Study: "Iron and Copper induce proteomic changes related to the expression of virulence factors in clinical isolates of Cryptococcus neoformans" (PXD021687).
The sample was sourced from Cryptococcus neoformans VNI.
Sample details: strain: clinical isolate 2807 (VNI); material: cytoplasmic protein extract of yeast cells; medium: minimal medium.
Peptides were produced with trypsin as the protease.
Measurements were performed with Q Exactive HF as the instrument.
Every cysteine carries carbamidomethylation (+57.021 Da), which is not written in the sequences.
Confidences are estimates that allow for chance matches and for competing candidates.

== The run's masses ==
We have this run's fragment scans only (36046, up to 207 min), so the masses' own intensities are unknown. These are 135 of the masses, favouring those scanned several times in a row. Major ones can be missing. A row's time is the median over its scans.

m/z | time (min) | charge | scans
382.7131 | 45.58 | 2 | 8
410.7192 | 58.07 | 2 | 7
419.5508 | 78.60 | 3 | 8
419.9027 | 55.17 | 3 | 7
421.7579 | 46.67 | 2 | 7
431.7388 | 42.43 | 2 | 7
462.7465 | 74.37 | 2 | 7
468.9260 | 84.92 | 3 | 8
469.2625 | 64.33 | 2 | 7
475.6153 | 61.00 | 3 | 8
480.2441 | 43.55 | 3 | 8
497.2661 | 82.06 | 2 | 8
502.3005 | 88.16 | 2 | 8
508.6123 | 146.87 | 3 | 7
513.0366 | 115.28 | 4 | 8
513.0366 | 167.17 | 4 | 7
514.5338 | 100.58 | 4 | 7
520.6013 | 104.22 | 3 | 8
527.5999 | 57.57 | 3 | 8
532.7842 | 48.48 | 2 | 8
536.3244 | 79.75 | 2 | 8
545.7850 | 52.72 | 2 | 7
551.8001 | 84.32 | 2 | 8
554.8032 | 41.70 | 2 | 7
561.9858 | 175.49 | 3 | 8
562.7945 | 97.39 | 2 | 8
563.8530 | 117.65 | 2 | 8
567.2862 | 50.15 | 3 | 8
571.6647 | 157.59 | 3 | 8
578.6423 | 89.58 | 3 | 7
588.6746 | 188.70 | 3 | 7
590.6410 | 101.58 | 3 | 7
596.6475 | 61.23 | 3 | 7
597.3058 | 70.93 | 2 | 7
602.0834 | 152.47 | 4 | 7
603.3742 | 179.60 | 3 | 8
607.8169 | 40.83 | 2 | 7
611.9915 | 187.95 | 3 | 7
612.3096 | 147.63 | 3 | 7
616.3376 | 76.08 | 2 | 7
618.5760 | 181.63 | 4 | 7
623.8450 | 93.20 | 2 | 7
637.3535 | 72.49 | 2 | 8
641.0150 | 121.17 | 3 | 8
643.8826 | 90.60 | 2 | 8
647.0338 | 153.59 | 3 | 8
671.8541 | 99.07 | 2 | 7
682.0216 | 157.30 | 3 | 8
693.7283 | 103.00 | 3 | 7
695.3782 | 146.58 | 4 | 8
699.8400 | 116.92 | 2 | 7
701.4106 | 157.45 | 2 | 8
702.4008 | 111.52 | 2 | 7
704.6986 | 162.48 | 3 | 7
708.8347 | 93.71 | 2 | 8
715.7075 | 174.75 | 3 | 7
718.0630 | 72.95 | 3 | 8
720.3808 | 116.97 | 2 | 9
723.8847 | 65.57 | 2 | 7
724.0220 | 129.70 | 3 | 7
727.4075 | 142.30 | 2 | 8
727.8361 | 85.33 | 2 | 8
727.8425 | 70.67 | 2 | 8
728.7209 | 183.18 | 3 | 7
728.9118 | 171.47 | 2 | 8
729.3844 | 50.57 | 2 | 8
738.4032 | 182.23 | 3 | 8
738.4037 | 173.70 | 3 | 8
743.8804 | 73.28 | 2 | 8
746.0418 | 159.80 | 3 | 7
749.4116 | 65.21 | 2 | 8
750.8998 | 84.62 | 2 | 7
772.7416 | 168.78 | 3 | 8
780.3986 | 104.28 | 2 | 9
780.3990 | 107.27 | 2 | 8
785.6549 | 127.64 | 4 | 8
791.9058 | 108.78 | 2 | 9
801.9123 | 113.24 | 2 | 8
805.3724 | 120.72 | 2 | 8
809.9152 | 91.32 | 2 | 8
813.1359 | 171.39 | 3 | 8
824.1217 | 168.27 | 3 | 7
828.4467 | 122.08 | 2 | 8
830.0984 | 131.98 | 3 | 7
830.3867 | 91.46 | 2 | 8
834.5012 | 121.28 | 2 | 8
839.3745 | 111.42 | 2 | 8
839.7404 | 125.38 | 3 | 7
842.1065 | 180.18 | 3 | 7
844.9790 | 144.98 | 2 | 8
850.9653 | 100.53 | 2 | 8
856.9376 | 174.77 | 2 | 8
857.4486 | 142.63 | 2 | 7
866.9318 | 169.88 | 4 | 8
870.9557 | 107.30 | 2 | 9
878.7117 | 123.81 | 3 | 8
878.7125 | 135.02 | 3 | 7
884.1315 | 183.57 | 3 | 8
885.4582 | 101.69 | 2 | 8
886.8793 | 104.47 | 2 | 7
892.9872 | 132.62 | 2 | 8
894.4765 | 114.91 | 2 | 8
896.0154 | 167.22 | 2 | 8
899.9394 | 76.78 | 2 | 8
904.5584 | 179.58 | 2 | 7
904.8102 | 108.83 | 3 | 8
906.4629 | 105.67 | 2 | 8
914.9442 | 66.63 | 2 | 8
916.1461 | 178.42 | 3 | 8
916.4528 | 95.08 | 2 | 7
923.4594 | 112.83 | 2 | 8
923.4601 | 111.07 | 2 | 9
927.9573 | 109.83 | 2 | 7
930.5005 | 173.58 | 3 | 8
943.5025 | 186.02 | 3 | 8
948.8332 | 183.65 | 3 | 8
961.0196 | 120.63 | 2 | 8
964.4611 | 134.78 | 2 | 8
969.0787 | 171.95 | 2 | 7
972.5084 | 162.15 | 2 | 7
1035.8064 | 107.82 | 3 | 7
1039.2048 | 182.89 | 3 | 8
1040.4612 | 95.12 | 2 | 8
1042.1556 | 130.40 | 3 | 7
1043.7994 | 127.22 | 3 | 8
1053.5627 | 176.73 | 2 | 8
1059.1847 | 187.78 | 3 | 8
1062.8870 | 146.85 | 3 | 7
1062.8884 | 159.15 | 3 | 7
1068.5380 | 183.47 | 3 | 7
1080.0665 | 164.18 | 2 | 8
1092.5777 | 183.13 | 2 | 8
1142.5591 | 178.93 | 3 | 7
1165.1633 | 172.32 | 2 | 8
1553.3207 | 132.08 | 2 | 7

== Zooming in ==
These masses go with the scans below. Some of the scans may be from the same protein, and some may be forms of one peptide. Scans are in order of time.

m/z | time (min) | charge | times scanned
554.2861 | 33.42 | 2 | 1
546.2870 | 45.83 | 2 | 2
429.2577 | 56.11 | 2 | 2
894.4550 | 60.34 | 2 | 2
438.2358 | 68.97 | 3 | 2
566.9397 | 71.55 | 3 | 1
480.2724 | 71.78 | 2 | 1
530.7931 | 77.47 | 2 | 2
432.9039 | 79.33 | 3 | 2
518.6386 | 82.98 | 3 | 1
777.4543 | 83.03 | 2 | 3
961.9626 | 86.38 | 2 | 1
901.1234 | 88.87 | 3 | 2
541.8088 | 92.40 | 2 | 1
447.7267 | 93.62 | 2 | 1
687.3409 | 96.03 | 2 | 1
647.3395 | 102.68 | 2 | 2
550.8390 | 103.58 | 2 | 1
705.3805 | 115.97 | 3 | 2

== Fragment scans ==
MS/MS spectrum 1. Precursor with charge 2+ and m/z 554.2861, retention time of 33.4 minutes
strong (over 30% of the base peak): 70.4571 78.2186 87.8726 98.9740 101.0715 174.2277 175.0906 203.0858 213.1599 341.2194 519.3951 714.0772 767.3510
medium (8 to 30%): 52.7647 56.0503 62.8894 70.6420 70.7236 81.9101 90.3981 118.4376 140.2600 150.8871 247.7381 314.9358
Fragment assignments:
101.0715 → imm(Q)
213.1599 → b2
341.2194 → b3
767.3510 → y6
Possible sequences:
1. VLQPYM[+15.9949]QGR (good, 90%)

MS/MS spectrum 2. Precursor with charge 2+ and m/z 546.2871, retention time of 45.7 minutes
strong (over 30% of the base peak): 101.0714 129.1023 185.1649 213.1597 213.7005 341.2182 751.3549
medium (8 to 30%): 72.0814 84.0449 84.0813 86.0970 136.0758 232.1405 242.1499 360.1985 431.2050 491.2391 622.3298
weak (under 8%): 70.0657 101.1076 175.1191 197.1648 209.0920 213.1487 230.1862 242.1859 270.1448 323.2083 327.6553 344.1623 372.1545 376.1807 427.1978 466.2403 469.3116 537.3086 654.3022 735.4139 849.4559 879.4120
Relative to scan 1, this peptide measures about 16.00 Da lighter. Shared peaks include that scan's b2 and b3. Moved by the same mass: scan 1's y6 to 751.3549.
Fragment assignments:
70.0657 → imm(P)
72.0814 → imm(V)
84.0449 → imm(Q-NH3)
86.0970 → imm(L/I)
101.0714 → imm(Q)
136.0758 → imm(Y)
175.1191 → y1
185.1649 → a2
213.1597 → b2
232.1405 → y2
242.1499 → internal-LQ
323.2083 → b3-H2O
327.6553 → y5++
341.2182 → b3
360.1985 → y3
376.1807 → y6++
491.2391 → y4
654.3022 → y5
751.3549 → y6
879.4120 → y7
Possible sequences:
1. VLQPYMQGR (firm, 99%)
Looks chimeric with: KINLGVGAYR, 2+, precursor 545.82. Ions: b2 242.1859, y4 466.2403, b4 469.3116, y6 622.3298, y7 735.4139, y8 849.4559

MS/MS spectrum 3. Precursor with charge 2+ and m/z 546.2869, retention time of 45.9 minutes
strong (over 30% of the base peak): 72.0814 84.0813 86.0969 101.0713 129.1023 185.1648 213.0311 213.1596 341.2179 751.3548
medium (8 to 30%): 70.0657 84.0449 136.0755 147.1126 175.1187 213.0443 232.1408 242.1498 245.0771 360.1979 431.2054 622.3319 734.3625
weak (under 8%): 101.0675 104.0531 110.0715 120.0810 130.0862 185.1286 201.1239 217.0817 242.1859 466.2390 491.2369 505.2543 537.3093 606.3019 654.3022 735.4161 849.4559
The same precursor as scan 2 and at about the same time. The peaks in common include scan 2's b2, b3, y1, y2, y3, y4, y5 and y6.
Fragment assignments:
70.0657 → imm(P)
72.0814 → imm(V)
84.0449 → imm(Q-NH3)
86.0969 → imm(L/I)
101.0713 → imm(Q)
104.0531 → imm(M)
136.0755 → imm(Y)
175.1187 → y1
185.1648 → a2
213.1596 → b2
232.1408 → y2
242.1498 → internal-LQ
341.2179 → b3
360.1979 → y3
491.2369 → y4
654.3022 → y5
751.3548 → y6
Possible sequences:
1. VLQPYMQGR (firm, 99%)
Looks chimeric with: KINLGVGAYR, 2+, precursor 545.82. Ions: b2 242.1859, y4 466.2390, y6 622.3319, y7 735.4161, y8 849.4559

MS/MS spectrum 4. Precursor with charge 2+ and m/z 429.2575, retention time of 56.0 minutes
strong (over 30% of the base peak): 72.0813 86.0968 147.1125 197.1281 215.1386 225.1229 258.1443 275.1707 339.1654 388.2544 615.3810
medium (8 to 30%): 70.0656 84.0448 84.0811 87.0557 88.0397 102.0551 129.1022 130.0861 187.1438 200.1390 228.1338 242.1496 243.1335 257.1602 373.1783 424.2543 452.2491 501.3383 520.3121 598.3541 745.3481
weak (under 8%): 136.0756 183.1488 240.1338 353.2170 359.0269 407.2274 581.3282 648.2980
Fragment assignments:
84.0448 → imm(E-H2O)
84.0811 → imm(K-NH3)
86.0968 → imm(L/I)
87.0557 → imm(N)
102.0551 → a1
129.1022 → y1-H2O
130.0861 → y1-NH3
147.1125 → y1
200.1390 → internal-LN-CO
215.1386 → a2
225.1229 → b2-H2O
228.1338 → internal-LN
242.1496 → internal-LQ
243.1335 → b2
257.1602 → y2-H2O
258.1443 → y2-NH3
275.1707 → y2
339.1654 → b3-H2O
388.2544 → y3
452.2491 → b4-H2O
501.3383 → y4
598.3541 → y5-NH3
615.3810 → y5
Possible sequences:
1. ELNLLQK (firm, 99%)

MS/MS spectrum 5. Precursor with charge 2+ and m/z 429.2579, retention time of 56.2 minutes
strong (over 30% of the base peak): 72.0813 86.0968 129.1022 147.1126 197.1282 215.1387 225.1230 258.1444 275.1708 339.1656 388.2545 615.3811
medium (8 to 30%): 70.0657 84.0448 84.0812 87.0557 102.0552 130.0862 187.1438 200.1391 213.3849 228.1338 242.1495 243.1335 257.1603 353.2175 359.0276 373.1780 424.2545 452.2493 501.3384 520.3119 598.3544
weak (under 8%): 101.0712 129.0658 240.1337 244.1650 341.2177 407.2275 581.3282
Same precursor as scan 4 and at about the same time. The peaks in common include that scan's b2, y1, y2, y3, y4 and y5.
Fragment assignments:
84.0448 → imm(E-H2O)
84.0812 → imm(K-NH3)
86.0968 → imm(L/I)
87.0557 → imm(N)
101.0712 → imm(Q)
102.0552 → a1
129.1022 → y1-H2O
130.0862 → y1-NH3
147.1126 → y1
200.1391 → internal-LN-CO
215.1387 → a2
225.1230 → b2-H2O
228.1338 → internal-LN
242.1495 → internal-LQ
243.1335 → b2
257.1603 → y2-H2O
258.1444 → y2-NH3
275.1708 → y2
339.1656 → b3-H2O
341.2177 → internal-LNL
388.2545 → y3
452.2493 → b4-H2O
501.3384 → y4
598.3544 → y5-NH3
615.3811 → y5
Possible sequences:
1. ELNLLQK (firm, 99%)

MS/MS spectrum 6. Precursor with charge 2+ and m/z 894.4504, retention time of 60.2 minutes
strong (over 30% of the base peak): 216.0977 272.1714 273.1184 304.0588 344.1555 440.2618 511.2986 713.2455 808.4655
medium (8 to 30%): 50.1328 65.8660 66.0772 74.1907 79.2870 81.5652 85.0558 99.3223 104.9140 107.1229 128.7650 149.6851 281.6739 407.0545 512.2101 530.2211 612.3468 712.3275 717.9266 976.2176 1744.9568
Fragment assignments:
216.0977 → b2
272.1714 → y2
273.1184 → b3
344.1555 → b4
440.2618 → y4
511.2986 → y5
512.2101 → b6-H2O
530.2211 → b6
612.3468 → y6
712.3275 → b8-H2O
808.4655 → y8
Possible sequences:
1. SQGAGETVSYPVTAPAPR (firm, 99%)

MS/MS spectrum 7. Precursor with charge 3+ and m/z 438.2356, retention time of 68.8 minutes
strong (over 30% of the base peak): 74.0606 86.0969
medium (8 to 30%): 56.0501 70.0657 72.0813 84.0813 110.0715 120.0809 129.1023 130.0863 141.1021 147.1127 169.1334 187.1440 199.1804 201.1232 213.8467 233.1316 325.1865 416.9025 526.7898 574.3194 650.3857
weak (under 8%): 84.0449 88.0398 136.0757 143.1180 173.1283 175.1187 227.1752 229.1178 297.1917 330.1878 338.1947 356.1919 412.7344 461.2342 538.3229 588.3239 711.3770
Fragment assignments:
74.0606 → y1++
84.0449 → imm(Q-NH3)
84.0813 → imm(K-NH3)
86.0969 → imm(L/I)
88.0398 → imm(D)
110.0715 → imm(H)
129.1023 → y1-H2O
130.0863 → y1-NH3
147.1127 → y1
199.1804 → internal-LI-CO
201.1232 → internal-ID-CO
227.1752 → internal-LI
229.1178 → internal-ID
233.1316 → a2
356.1919 → y6++
412.7344 → y7++
416.9025 → precursor-CH4SO+++
461.2342 → y4
526.7898 → y9++
538.3229 → b5-CH4SO
574.3194 → y5
711.3770 → y6
Possible sequences:
1. M[+15.9949]IDLIHLQADK (firm, 99%)

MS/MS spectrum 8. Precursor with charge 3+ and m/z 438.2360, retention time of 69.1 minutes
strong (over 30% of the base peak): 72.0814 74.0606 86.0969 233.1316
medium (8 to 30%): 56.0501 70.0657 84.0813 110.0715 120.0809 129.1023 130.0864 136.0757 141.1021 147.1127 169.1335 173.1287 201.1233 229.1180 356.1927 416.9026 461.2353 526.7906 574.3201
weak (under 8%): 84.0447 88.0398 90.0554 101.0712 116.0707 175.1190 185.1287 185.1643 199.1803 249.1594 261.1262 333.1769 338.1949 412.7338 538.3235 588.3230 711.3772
Same precursor as scan 7 and at about the same time. The peaks in common include scan 7's y1, y1++, y4, y5, y6, y6++, y7++ and y9++.
Fragment assignments:
74.0606 → y1++
84.0447 → imm(Q-NH3)
84.0813 → imm(K-NH3)
86.0969 → imm(L/I)
88.0398 → imm(D)
101.0712 → imm(Q)
110.0715 → imm(H)
129.1023 → y1-H2O
130.0864 → y1-NH3
147.1127 → y1
201.1233 → internal-ID-CO
229.1180 → internal-ID
233.1316 → a2
261.1262 → b2
333.1769 → y3
356.1927 → y6++
412.7338 → y7++
416.9026 → precursor-CH4SO+++
461.2353 → y4
526.7906 → y9++
538.3235 → b5-CH4SO
574.3201 → y5
711.3772 → y6
Possible sequences:
1. M[+15.9949]IDLIHLQADK (firm, 99%)

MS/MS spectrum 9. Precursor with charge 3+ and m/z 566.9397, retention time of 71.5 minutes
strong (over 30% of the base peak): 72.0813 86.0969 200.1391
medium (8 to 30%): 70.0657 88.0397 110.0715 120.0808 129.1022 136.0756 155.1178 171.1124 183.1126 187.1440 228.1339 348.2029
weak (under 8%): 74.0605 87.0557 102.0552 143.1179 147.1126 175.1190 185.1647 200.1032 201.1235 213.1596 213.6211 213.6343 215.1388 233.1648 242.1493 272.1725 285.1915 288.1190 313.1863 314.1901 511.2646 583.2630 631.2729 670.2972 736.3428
Fragment assignments:
70.0657 → imm(P)
74.0605 → imm(T)
86.0969 → imm(L/I)
87.0557 → a1
110.0715 → imm(H)
120.0808 → imm(F)
136.0756 → imm(Y)
175.1190 → y1
200.1391 → a2
228.1339 → b2
348.2029 → internal-PLH
511.2646 → internal-PLHY
583.2630 → y4
631.2729 → y10++
670.2972 → y5
736.3428 → y12++
Possible sequences:
1. NLPLHYAGYSTCFR (good, 90%)

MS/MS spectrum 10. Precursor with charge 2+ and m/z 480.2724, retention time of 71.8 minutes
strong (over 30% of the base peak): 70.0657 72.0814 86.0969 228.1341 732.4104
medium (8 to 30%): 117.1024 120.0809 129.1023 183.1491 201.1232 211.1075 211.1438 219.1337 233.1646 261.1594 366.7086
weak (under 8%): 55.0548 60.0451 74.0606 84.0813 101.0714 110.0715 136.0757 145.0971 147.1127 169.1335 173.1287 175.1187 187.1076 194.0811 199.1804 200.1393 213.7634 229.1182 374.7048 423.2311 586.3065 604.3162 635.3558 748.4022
Fragment assignments:
70.0657 → imm(P)
72.0814 → imm(V)
84.0813 → imm(K-NH3)
86.0969 → imm(L/I)
101.0714 → imm(Q)
120.0809 → imm(F)
129.1023 → y1-H2O
147.1127 → y1
200.1393 → a2
211.1075 → b2-NH3
228.1341 → b2
366.7086 → y6++
586.3065 → internal-PPFMI
635.3558 → y5
732.4104 → y6
Possible sequences:
1. VQPPFMIK (good, 85%)

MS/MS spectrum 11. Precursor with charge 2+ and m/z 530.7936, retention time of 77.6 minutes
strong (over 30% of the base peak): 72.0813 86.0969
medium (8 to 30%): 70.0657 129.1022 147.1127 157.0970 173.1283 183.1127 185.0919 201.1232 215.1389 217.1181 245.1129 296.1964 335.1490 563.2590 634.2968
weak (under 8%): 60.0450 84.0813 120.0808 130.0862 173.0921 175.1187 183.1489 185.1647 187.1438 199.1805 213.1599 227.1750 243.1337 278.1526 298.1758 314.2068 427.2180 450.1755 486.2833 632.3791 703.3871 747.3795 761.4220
Fragment assignments:
72.0813 → imm(V)
86.0969 → imm(L/I)
173.1283 → a2
175.1187 → y1
183.1127 → b2-H2O
187.1438 → internal-TL-CO
199.1805 → internal-LL-CO
201.1232 → b2
215.1389 → internal-TL
227.1750 → internal-LL
296.1964 → b3-H2O
314.2068 → b3
335.1490 → y2
450.1755 → y3
563.2590 → y4
634.2968 → y5
747.3795 → y6
Possible sequences:
1. VTLLALDCR (firm, 99%)

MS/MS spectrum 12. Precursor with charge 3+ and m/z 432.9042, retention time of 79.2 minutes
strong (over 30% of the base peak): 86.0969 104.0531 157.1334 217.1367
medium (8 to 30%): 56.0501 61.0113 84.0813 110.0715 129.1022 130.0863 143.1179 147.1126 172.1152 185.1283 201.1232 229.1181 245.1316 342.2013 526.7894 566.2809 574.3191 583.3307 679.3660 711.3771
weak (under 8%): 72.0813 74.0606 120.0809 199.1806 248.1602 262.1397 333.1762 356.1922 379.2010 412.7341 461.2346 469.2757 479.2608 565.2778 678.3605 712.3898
Against scan 7, this peptide measures about 15.99 Da lighter. Recurring here: scan 7's y1, y1++, y4, y5, y6, y6++, y7++ and y9++.
Fragment assignments:
74.0606 → y1++
84.0813 → imm(K-NH3)
86.0969 → imm(L/I)
104.0531 → imm(M)
110.0715 → imm(H)
129.1022 → y1-H2O
130.0863 → y1-NH3
147.1126 → y1
201.1232 → internal-ID-CO
217.1367 → a2
229.1181 → internal-ID
245.1316 → b2
262.1397 → y2
333.1762 → y3
342.2013 → internal-IDL
356.1922 → y6++
412.7341 → y7++
461.2346 → y4
469.2757 → y8++
479.2608 → internal-DLIH
526.7894 → y9++
574.3191 → y5
583.3307 → y10++
711.3771 → y6
Possible sequences:
1. MIDLIHLQADK (firm, 99%)

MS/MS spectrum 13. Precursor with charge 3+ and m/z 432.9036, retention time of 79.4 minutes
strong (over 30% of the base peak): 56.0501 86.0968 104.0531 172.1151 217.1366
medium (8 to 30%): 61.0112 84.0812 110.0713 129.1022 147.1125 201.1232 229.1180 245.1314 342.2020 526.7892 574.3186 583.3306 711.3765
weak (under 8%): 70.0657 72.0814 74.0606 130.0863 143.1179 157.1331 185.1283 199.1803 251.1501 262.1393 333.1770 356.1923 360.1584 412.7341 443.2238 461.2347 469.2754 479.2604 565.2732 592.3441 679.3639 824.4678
The same precursor as scan 12 and at about the same time. Recurring here: that scan's y4, y5, y6, y6++, y7++, y8++, y9++ and y10++.
Fragment assignments:
74.0606 → y1++
84.0812 → imm(K-NH3)
86.0968 → imm(L/I)
104.0531 → imm(M)
110.0713 → imm(H)
129.1022 → y1-H2O
130.0863 → y1-NH3
147.1125 → y1
201.1232 → internal-ID-CO
217.1366 → a2
229.1180 → internal-ID
245.1314 → b2
251.1501 → internal-IH
262.1393 → y2
333.1770 → y3
342.2020 → internal-IDL
356.1923 → y6++
360.1584 → b3
412.7341 → y7++
443.2238 → y4-H2O
461.2347 → y4
469.2754 → y8++
479.2604 → internal-DLIH
526.7892 → y9++
574.3186 → y5
583.3306 → y10++
711.3765 → y6
824.4678 → y7
Possible sequences:
1. MIDLIHLQADK (firm, 99%)

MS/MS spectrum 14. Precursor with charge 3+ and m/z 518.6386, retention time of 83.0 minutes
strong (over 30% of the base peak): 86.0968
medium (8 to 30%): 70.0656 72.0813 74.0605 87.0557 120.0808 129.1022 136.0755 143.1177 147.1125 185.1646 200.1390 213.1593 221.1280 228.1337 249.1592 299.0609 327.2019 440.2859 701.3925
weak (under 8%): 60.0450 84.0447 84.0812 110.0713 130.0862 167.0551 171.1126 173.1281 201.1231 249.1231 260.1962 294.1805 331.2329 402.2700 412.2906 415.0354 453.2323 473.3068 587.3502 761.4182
Fragment assignments:
60.0450 → imm(S)
72.0813 → imm(V)
74.0605 → y1++
84.0812 → imm(K-NH3)
86.0968 → imm(L/I)
87.0557 → imm(N)
129.1022 → y1-H2O
130.0862 → y1-NH3
143.1177 → internal-GL-CO
147.1125 → y1
171.1126 → internal-GL
185.1646 → a2
200.1390 → internal-NI-CO
213.1593 → b2
228.1337 → internal-NI
260.1962 → y2
294.1805 → y6++
327.2019 → b3
331.2329 → y3
402.2700 → y4
412.2906 → a4
440.2859 → b4
473.3068 → y5
587.3502 → y6
701.3925 → y7
Possible sequences:
1. LVNIVSGGLNNAAAIK (firm, 99%)

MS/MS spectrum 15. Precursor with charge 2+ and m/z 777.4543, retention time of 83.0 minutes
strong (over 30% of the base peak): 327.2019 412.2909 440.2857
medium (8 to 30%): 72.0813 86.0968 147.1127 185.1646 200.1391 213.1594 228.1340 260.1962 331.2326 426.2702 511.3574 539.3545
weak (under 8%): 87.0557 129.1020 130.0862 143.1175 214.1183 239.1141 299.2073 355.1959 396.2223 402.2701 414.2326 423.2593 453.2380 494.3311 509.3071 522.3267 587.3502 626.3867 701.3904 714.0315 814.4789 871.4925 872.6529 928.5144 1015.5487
Same neutral mass as scan 14, in a different charge state and at about the same time. The peaks in common include that scan's b3, b4, y1, y2, y3, y4, y6 and y7.
Fragment assignments:
72.0813 → imm(V)
86.0968 → imm(L/I)
87.0557 → imm(N)
129.1020 → y1-H2O
130.0862 → y1-NH3
147.1127 → y1
185.1646 → a2
200.1391 → internal-NI-CO
213.1594 → b2
214.1183 → internal-VN
228.1340 → internal-NI
260.1962 → y2
299.2073 → a3
327.2019 → b3
331.2326 → y3
402.2701 → y4
412.2909 → a4
414.2326 → internal-NIVS
423.2593 → b4-NH3
426.2702 → internal-VNIV
440.2857 → b4
511.3574 → a5
522.3267 → b5-NH3
539.3545 → b5
587.3502 → y6
626.3867 → b6
701.3904 → y7
814.4789 → y8
871.4925 → y9
928.5144 → y10
1015.5487 → y11
Possible sequences:
1. LVNIVSGGLNNAAAIK (firm, 99%)

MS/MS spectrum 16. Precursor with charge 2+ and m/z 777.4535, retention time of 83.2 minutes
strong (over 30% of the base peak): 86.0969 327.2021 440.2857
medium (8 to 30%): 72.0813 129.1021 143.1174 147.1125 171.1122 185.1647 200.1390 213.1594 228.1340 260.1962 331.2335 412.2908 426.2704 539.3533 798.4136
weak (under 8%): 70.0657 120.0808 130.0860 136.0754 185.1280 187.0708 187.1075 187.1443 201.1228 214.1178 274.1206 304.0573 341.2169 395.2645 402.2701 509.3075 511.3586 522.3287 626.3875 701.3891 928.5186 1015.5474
The same neutral mass as scan 14, in a different charge state and at about the same time. The peaks in common include that scan's b2, b3, b4, y1, y2, y3, y4 and y7.
Fragment assignments:
72.0813 → imm(V)
86.0969 → imm(L/I)
129.1021 → y1-H2O
130.0860 → y1-NH3
143.1174 → internal-GL-CO
147.1125 → y1
171.1122 → internal-GL
185.1280 → internal-AI
185.1647 → a2
187.1075 → internal-VS
200.1390 → internal-NI-CO
213.1594 → b2
214.1178 → internal-VN
228.1340 → internal-NI
260.1962 → y2
327.2021 → b3
331.2335 → y3
402.2701 → y4
412.2908 → a4
426.2704 → internal-VNIV
440.2857 → b4
511.3586 → a5
522.3287 → b5-NH3
539.3533 → b5
626.3875 → b6
701.3891 → y7
928.5186 → y10
1015.5474 → y11
Possible sequences:
1. LVNIVSGGLNNAAAIK (firm, 99%)

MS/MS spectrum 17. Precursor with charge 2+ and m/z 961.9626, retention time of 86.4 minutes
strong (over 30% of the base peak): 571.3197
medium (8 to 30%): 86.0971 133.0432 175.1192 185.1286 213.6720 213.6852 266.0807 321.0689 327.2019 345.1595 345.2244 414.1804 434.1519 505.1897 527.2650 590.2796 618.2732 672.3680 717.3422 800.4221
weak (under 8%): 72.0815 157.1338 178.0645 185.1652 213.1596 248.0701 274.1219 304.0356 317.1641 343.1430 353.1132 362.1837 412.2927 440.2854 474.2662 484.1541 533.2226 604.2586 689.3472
Fragment assignments:
72.0815 → imm(V)
86.0971 → imm(L/I)
133.0432 → imm(C(cam))
157.1338 → a2
175.1192 → y1
185.1286 → b2
185.1652 → internal-LV-CO
213.1596 → internal-LV
274.1219 → internal-LC
317.1641 → a3
321.0689 → internal-CC
345.1595 → b3
345.2244 → y3
434.1519 → internal-LCC
474.2662 → y4
505.1897 → b4
533.2226 → internal-CCLV
571.3197 → y5
590.2796 → a5
618.2732 → b5
672.3680 → y6
689.3472 → a6
717.3422 → b6
800.4221 → y7
Possible sequences:
1. ALCCLVENYQTPEGLR (firm, 99%)

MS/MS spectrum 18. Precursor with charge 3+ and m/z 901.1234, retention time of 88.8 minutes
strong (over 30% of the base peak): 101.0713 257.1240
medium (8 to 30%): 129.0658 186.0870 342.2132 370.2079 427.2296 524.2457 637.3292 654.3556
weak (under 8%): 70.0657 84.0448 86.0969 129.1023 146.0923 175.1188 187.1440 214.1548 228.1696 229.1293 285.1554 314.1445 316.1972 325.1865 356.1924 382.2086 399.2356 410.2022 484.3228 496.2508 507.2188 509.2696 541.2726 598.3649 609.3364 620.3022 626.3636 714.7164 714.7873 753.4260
Fragment assignments:
70.0657 → imm(P)
84.0448 → imm(E-H2O)
86.0969 → imm(L/I)
101.0713 → a2
129.0658 → b2
175.1188 → y1
186.0870 → internal-GQ
229.1293 → a3
257.1240 → b3
285.1554 → internal-IGN
342.2132 → a4
356.1924 → internal-GQIG
370.2079 → b4
399.2356 → a5
410.2022 → b5-NH3
427.2296 → b5
484.3228 → y4
524.2457 → b6-NH3
541.2726 → b6
598.3649 → y5
626.3636 → a7
637.3292 → b7-NH3
654.3556 → b7
753.4260 → b8
Possible sequences:
1. AGQIGNIVDPQNHVSLTEDDNPVLR (good, 90%)

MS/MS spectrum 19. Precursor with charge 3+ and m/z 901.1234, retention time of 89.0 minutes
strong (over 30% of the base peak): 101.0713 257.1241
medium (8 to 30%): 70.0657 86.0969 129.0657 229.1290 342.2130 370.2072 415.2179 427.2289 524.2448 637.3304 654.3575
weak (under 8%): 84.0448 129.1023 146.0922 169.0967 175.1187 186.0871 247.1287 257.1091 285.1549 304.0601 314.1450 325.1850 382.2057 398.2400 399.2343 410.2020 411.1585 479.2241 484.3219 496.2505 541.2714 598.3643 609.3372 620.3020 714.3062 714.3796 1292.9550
The same precursor as scan 18 and at about the same time. Shared peaks include scan 18's b3, b4, b5, b6, b7, y1, y4 and y5.
Fragment assignments:
70.0657 → imm(P)
84.0448 → imm(E-H2O)
86.0969 → imm(L/I)
101.0713 → a2
129.0657 → b2
175.1187 → y1
186.0871 → internal-GQ
229.1290 → a3
257.1241 → b3
285.1549 → internal-IGN
342.2130 → a4
370.2072 → b4
398.2400 → internal-IGNI
399.2343 → a5
410.2020 → b5-NH3
427.2289 → b5
484.3219 → y4
524.2448 → b6-NH3
541.2714 → b6
598.3643 → y5
637.3304 → b7-NH3
654.3575 → b7
Possible sequences:
1. AGQIGNIVDPQNHVSLTEDDNPVLR (good, 90%)

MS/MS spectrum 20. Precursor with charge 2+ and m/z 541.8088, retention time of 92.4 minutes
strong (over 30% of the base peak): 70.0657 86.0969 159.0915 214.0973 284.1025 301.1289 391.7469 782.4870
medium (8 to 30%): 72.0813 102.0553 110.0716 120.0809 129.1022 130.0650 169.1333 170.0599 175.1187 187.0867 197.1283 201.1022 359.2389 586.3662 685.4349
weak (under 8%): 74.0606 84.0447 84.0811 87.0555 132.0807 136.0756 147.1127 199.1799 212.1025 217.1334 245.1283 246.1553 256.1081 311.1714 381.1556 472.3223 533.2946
Fragment assignments:
70.0657 → imm(P)
72.0813 → imm(V)
86.0969 → imm(L/I)
87.0555 → imm(N)
159.0915 → imm(W)
169.1333 → internal-PV-CO
175.1187 → y1
197.1283 → internal-PV
212.1025 → internal-NP
246.1553 → y2
284.1025 → b2-NH3
301.1289 → b2
311.1714 → internal-NPV
359.2389 → y3
381.1556 → b3-NH3
391.7469 → y7++
472.3223 → y4
533.2946 → precursor-NH3++
586.3662 → y5
685.4349 → y6
782.4870 → y7
Possible sequences:
1. WNPVNILAR (firm, 99%)

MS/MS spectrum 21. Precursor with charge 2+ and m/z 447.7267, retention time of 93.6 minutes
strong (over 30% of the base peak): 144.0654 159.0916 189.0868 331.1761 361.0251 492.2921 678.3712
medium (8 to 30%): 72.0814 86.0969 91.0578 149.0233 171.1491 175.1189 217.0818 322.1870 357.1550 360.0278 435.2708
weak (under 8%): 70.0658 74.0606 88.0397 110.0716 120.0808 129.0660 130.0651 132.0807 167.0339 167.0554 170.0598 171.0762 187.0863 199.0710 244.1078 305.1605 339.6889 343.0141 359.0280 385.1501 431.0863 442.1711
Fragment assignments:
74.0606 → imm(T)
86.0969 → imm(L/I)
88.0397 → a1
120.0808 → imm(F)
159.0916 → imm(W)
175.1189 → y1
189.0868 → a2
199.0710 → b2-H2O
217.0818 → b2
244.1078 → internal-WG
305.1605 → y2-NH3
322.1870 → y2
331.1761 → y5-NH3++
339.6889 → y5++
385.1501 → b3-H2O
435.2708 → y3
442.1711 → b4-H2O
492.2921 → y4
678.3712 → y5
Possible sequences:
1. DTWGIFR (firm, 99%)

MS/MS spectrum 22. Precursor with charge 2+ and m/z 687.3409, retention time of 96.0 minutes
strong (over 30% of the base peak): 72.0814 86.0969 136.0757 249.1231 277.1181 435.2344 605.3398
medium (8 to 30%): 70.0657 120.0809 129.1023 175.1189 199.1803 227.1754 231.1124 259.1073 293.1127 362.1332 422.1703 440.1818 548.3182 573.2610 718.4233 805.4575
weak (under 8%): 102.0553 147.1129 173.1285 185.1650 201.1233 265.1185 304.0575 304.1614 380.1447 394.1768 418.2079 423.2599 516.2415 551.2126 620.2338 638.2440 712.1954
Fragment assignments:
70.0657 → imm(P)
86.0969 → imm(L/I)
102.0553 → a1
120.0809 → imm(F)
136.0757 → imm(Y)
173.1285 → internal-SL-CO
175.1189 → y1
201.1233 → internal-SL
249.1231 → a2
259.1073 → b2-H2O
265.1185 → internal-YE-CO
277.1181 → b2
293.1127 → internal-YE
362.1332 → internal-YES-H2O
380.1447 → internal-YES
418.2079 → y3-NH3
422.1703 → b3-H2O
435.2344 → y3
440.1818 → b3
548.3182 → y4
551.2126 → b4-H2O
605.3398 → y5
638.2440 → b5-H2O
718.4233 → y6
805.4575 → y7
Possible sequences:
1. EFYESLGIPYR (firm, 99%)

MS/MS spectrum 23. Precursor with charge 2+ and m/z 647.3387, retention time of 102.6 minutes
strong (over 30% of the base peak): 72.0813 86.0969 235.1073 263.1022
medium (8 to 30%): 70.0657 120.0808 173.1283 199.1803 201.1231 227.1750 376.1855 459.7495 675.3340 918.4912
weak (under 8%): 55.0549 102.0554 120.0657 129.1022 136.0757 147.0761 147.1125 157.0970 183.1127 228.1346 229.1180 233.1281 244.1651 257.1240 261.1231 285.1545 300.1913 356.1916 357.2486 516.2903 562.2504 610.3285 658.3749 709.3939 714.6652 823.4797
Fragment assignments:
70.0657 → imm(P)
86.0969 → imm(L/I)
102.0554 → imm(E)
120.0808 → imm(F)
129.1022 → y1-H2O
136.0757 → imm(Y)
147.1125 → y1
233.1281 → internal-PY-CO
235.1073 → a2
244.1651 → y2
261.1231 → internal-PY
263.1022 → b2
357.2486 → y3
376.1855 → b3
459.7495 → y8++
516.2903 → y9++
562.2504 → internal-PYTAE
658.3749 → y6
675.3340 → internal-PYTAEL
918.4912 → y8
Possible sequences:
1. DFLPYTAELPK (firm, 99%)

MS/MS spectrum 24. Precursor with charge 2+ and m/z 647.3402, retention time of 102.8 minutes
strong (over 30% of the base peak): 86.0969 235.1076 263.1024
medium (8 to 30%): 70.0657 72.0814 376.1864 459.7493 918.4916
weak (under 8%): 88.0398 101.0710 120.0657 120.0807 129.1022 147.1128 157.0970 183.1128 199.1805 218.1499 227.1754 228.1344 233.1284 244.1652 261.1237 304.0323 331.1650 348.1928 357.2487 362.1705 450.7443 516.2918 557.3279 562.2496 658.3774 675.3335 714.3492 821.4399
The same precursor as scan 23 and at about the same time. The peaks in common include that scan's b3, y1, y2, y3, y6, y8, y8++ and y9++.
Fragment assignments:
70.0657 → imm(P)
86.0969 → imm(L/I)
88.0398 → a1
120.0807 → imm(F)
129.1022 → y1-H2O
147.1128 → y1
233.1284 → internal-PY-CO
235.1076 → a2
244.1652 → y2
261.1237 → internal-PY
263.1024 → b2
348.1928 → a3
357.2487 → y3
362.1705 → internal-PYT
376.1864 → b3
450.7443 → y8-H2O++
459.7493 → y8++
516.2918 → y9++
557.3279 → y5
562.2496 → internal-PYTAE
658.3774 → y6
675.3335 → internal-PYTAEL
821.4399 → y7
918.4916 → y8
Possible sequences:
1. DFLPYTAELPK (firm, 99%)

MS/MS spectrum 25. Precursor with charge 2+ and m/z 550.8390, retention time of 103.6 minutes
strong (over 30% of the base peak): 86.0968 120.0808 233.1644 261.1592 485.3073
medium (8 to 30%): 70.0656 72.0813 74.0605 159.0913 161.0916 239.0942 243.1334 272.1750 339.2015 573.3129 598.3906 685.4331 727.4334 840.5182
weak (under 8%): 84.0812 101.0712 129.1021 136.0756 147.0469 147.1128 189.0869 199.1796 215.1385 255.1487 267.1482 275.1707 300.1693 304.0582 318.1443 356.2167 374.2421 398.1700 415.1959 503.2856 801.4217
Fragment assignments:
70.0656 → imm(P)
84.0812 → imm(K-NH3)
86.0968 → imm(L/I)
101.0712 → imm(Q)
120.0808 → imm(F)
129.1021 → y1-H2O
147.1128 → y1
215.1385 → internal-IE-CO
233.1644 → a2
243.1334 → internal-IE
261.1592 → b2
275.1707 → y2
339.2015 → internal-PLQ
356.2167 → internal-IIE
374.2421 → b3
485.3073 → y4
503.2856 → b4
598.3906 → y5
727.4334 → y6
840.5182 → y7
Possible sequences:
1. FIIEIPLQK (firm, 99%)

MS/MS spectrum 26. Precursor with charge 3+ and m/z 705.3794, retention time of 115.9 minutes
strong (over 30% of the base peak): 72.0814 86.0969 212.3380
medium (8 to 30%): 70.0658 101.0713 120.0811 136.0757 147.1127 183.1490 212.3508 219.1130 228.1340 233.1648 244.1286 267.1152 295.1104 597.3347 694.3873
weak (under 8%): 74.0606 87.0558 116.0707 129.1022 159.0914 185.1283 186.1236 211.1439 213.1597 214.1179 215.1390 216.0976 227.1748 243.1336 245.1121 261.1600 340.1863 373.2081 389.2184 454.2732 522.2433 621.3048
Fragment assignments:
70.0658 → imm(P)
72.0814 → imm(V)
74.0606 → y1++
86.0969 → imm(L/I)
87.0558 → imm(N)
129.1022 → y1-H2O
136.0757 → imm(Y)
147.1127 → y1
185.1283 → internal-AI
186.1236 → internal-NV-CO
213.1597 → internal-VI
214.1179 → internal-NV
215.1390 → internal-IT
216.0976 → internal-NT
228.1340 → internal-LN
267.1152 → a2
295.1104 → b2
373.2081 → internal-ITSA
389.2184 → y9-H2O++
597.3347 → y7
621.3048 → b5
694.3873 → y8
Possible sequences:
1. YMLNVITSAIVNTPPPGGAAK (good, 90%)

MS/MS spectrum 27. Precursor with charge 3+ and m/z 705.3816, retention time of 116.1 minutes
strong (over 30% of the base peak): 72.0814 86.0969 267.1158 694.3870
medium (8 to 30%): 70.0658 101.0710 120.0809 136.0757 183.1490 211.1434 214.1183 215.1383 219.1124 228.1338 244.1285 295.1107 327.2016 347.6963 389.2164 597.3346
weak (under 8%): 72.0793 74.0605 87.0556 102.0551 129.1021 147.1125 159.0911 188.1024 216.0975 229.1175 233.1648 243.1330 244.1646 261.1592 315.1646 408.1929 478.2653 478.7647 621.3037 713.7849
Same precursor as scan 26 and at about the same time. Recurring here: scan 26's b2, b5, y1, y1++, y7 and y8.
Fragment assignments:
70.0658 → imm(P)
72.0814 → imm(V)
74.0605 → y1++
86.0969 → imm(L/I)
87.0556 → imm(N)
129.1021 → y1-H2O
136.0757 → imm(Y)
147.1125 → y1
188.1024 → internal-NT-CO
214.1183 → internal-NV
215.1383 → internal-IT
216.0975 → internal-NT
228.1338 → internal-LN
267.1158 → a2
295.1107 → b2
315.1646 → internal-VNT
327.2016 → internal-LNV
347.6963 → y8++
389.2164 → y9-H2O++
408.1929 → b3
597.3346 → y7
621.3037 → b5
694.3870 → y8
Possible sequences:
1. YMLNVITSAIVNTPPPGGAAK (good, 90%)

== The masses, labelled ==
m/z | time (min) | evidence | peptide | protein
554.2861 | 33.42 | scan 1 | VLQPYM[+15.9949]QGR | serine--tRNA ligase (J9VKD0)
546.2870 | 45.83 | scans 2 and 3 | VLQPYMQGR | serine--tRNA ligase (J9VKD0)
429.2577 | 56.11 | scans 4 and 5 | ELNLLQK | serine--tRNA ligase (J9VKD0)
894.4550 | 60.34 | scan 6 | SQGAGETVSYPVTAPAPR | Plasma membrane protein (J9VPK0)
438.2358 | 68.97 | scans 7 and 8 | M[+15.9949]IDLIHLQADK | serine--tRNA ligase (J9VKD0)
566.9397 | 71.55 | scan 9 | NLPLHYAGYSTCFR | serine--tRNA ligase (J9VKD0)
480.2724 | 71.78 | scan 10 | VQPPFMIK | serine--tRNA ligase (J9VKD0)
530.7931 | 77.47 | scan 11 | VTLLALDCR | Plasma membrane protein (J9VPK0)
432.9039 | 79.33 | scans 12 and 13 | MIDLIHLQADK | serine--tRNA ligase (J9VKD0)
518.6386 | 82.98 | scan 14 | LVNIVSGGLNNAAAIK | serine--tRNA ligase (J9VKD0)
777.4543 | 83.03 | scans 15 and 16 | LVNIVSGGLNNAAAIK | serine--tRNA ligase (J9VKD0)
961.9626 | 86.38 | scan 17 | ALCCLVENYQTPEGLR | serine--tRNA ligase (J9VKD0)
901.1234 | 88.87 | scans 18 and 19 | AGQIGNIVDPQNHVSLTEDDNPVLR | serine--tRNA ligase (J9VKD0)
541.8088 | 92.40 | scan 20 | WNPVNILAR | Plasma membrane protein (J9VPK0)
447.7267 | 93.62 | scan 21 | DTWGIFR | serine--tRNA ligase (J9VKD0)
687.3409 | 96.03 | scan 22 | EFYESLGIPYR | serine--tRNA ligase (J9VKD0)
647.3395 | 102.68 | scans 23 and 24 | DFLPYTAELPK | serine--tRNA ligase (J9VKD0)
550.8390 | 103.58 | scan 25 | FIIEIPLQK | Plasma membrane protein (J9VPK0)
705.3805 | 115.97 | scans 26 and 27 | YMLNVITSAIVNTPPPGGAAK | Plasma membrane protein (J9VPK0)

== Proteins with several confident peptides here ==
- Scans 1, 2, 3, 4, 5, 7, 8, 9, 10, 12, 13, 14, 15, 16, 17, 18, 19, 21, 22, 23 and 24: 11 peptides of serine--tRNA ligase (CNAG_01435, J9VKD0). These scans cover residues 1-11, 55-61, 105-129, 209-216, 266-279, 288-294, 325-351, 410-425 and 429-448 of its 461 residues.
- Scans 6, 11, 20, 25, 26 and 27: 5 peptides of Plasma membrane protein (CNAG_07625, J9VPK0). These scans cover residues 279-287, 516-524, 578-586, 674-694 and 760-777 of its 778 residues.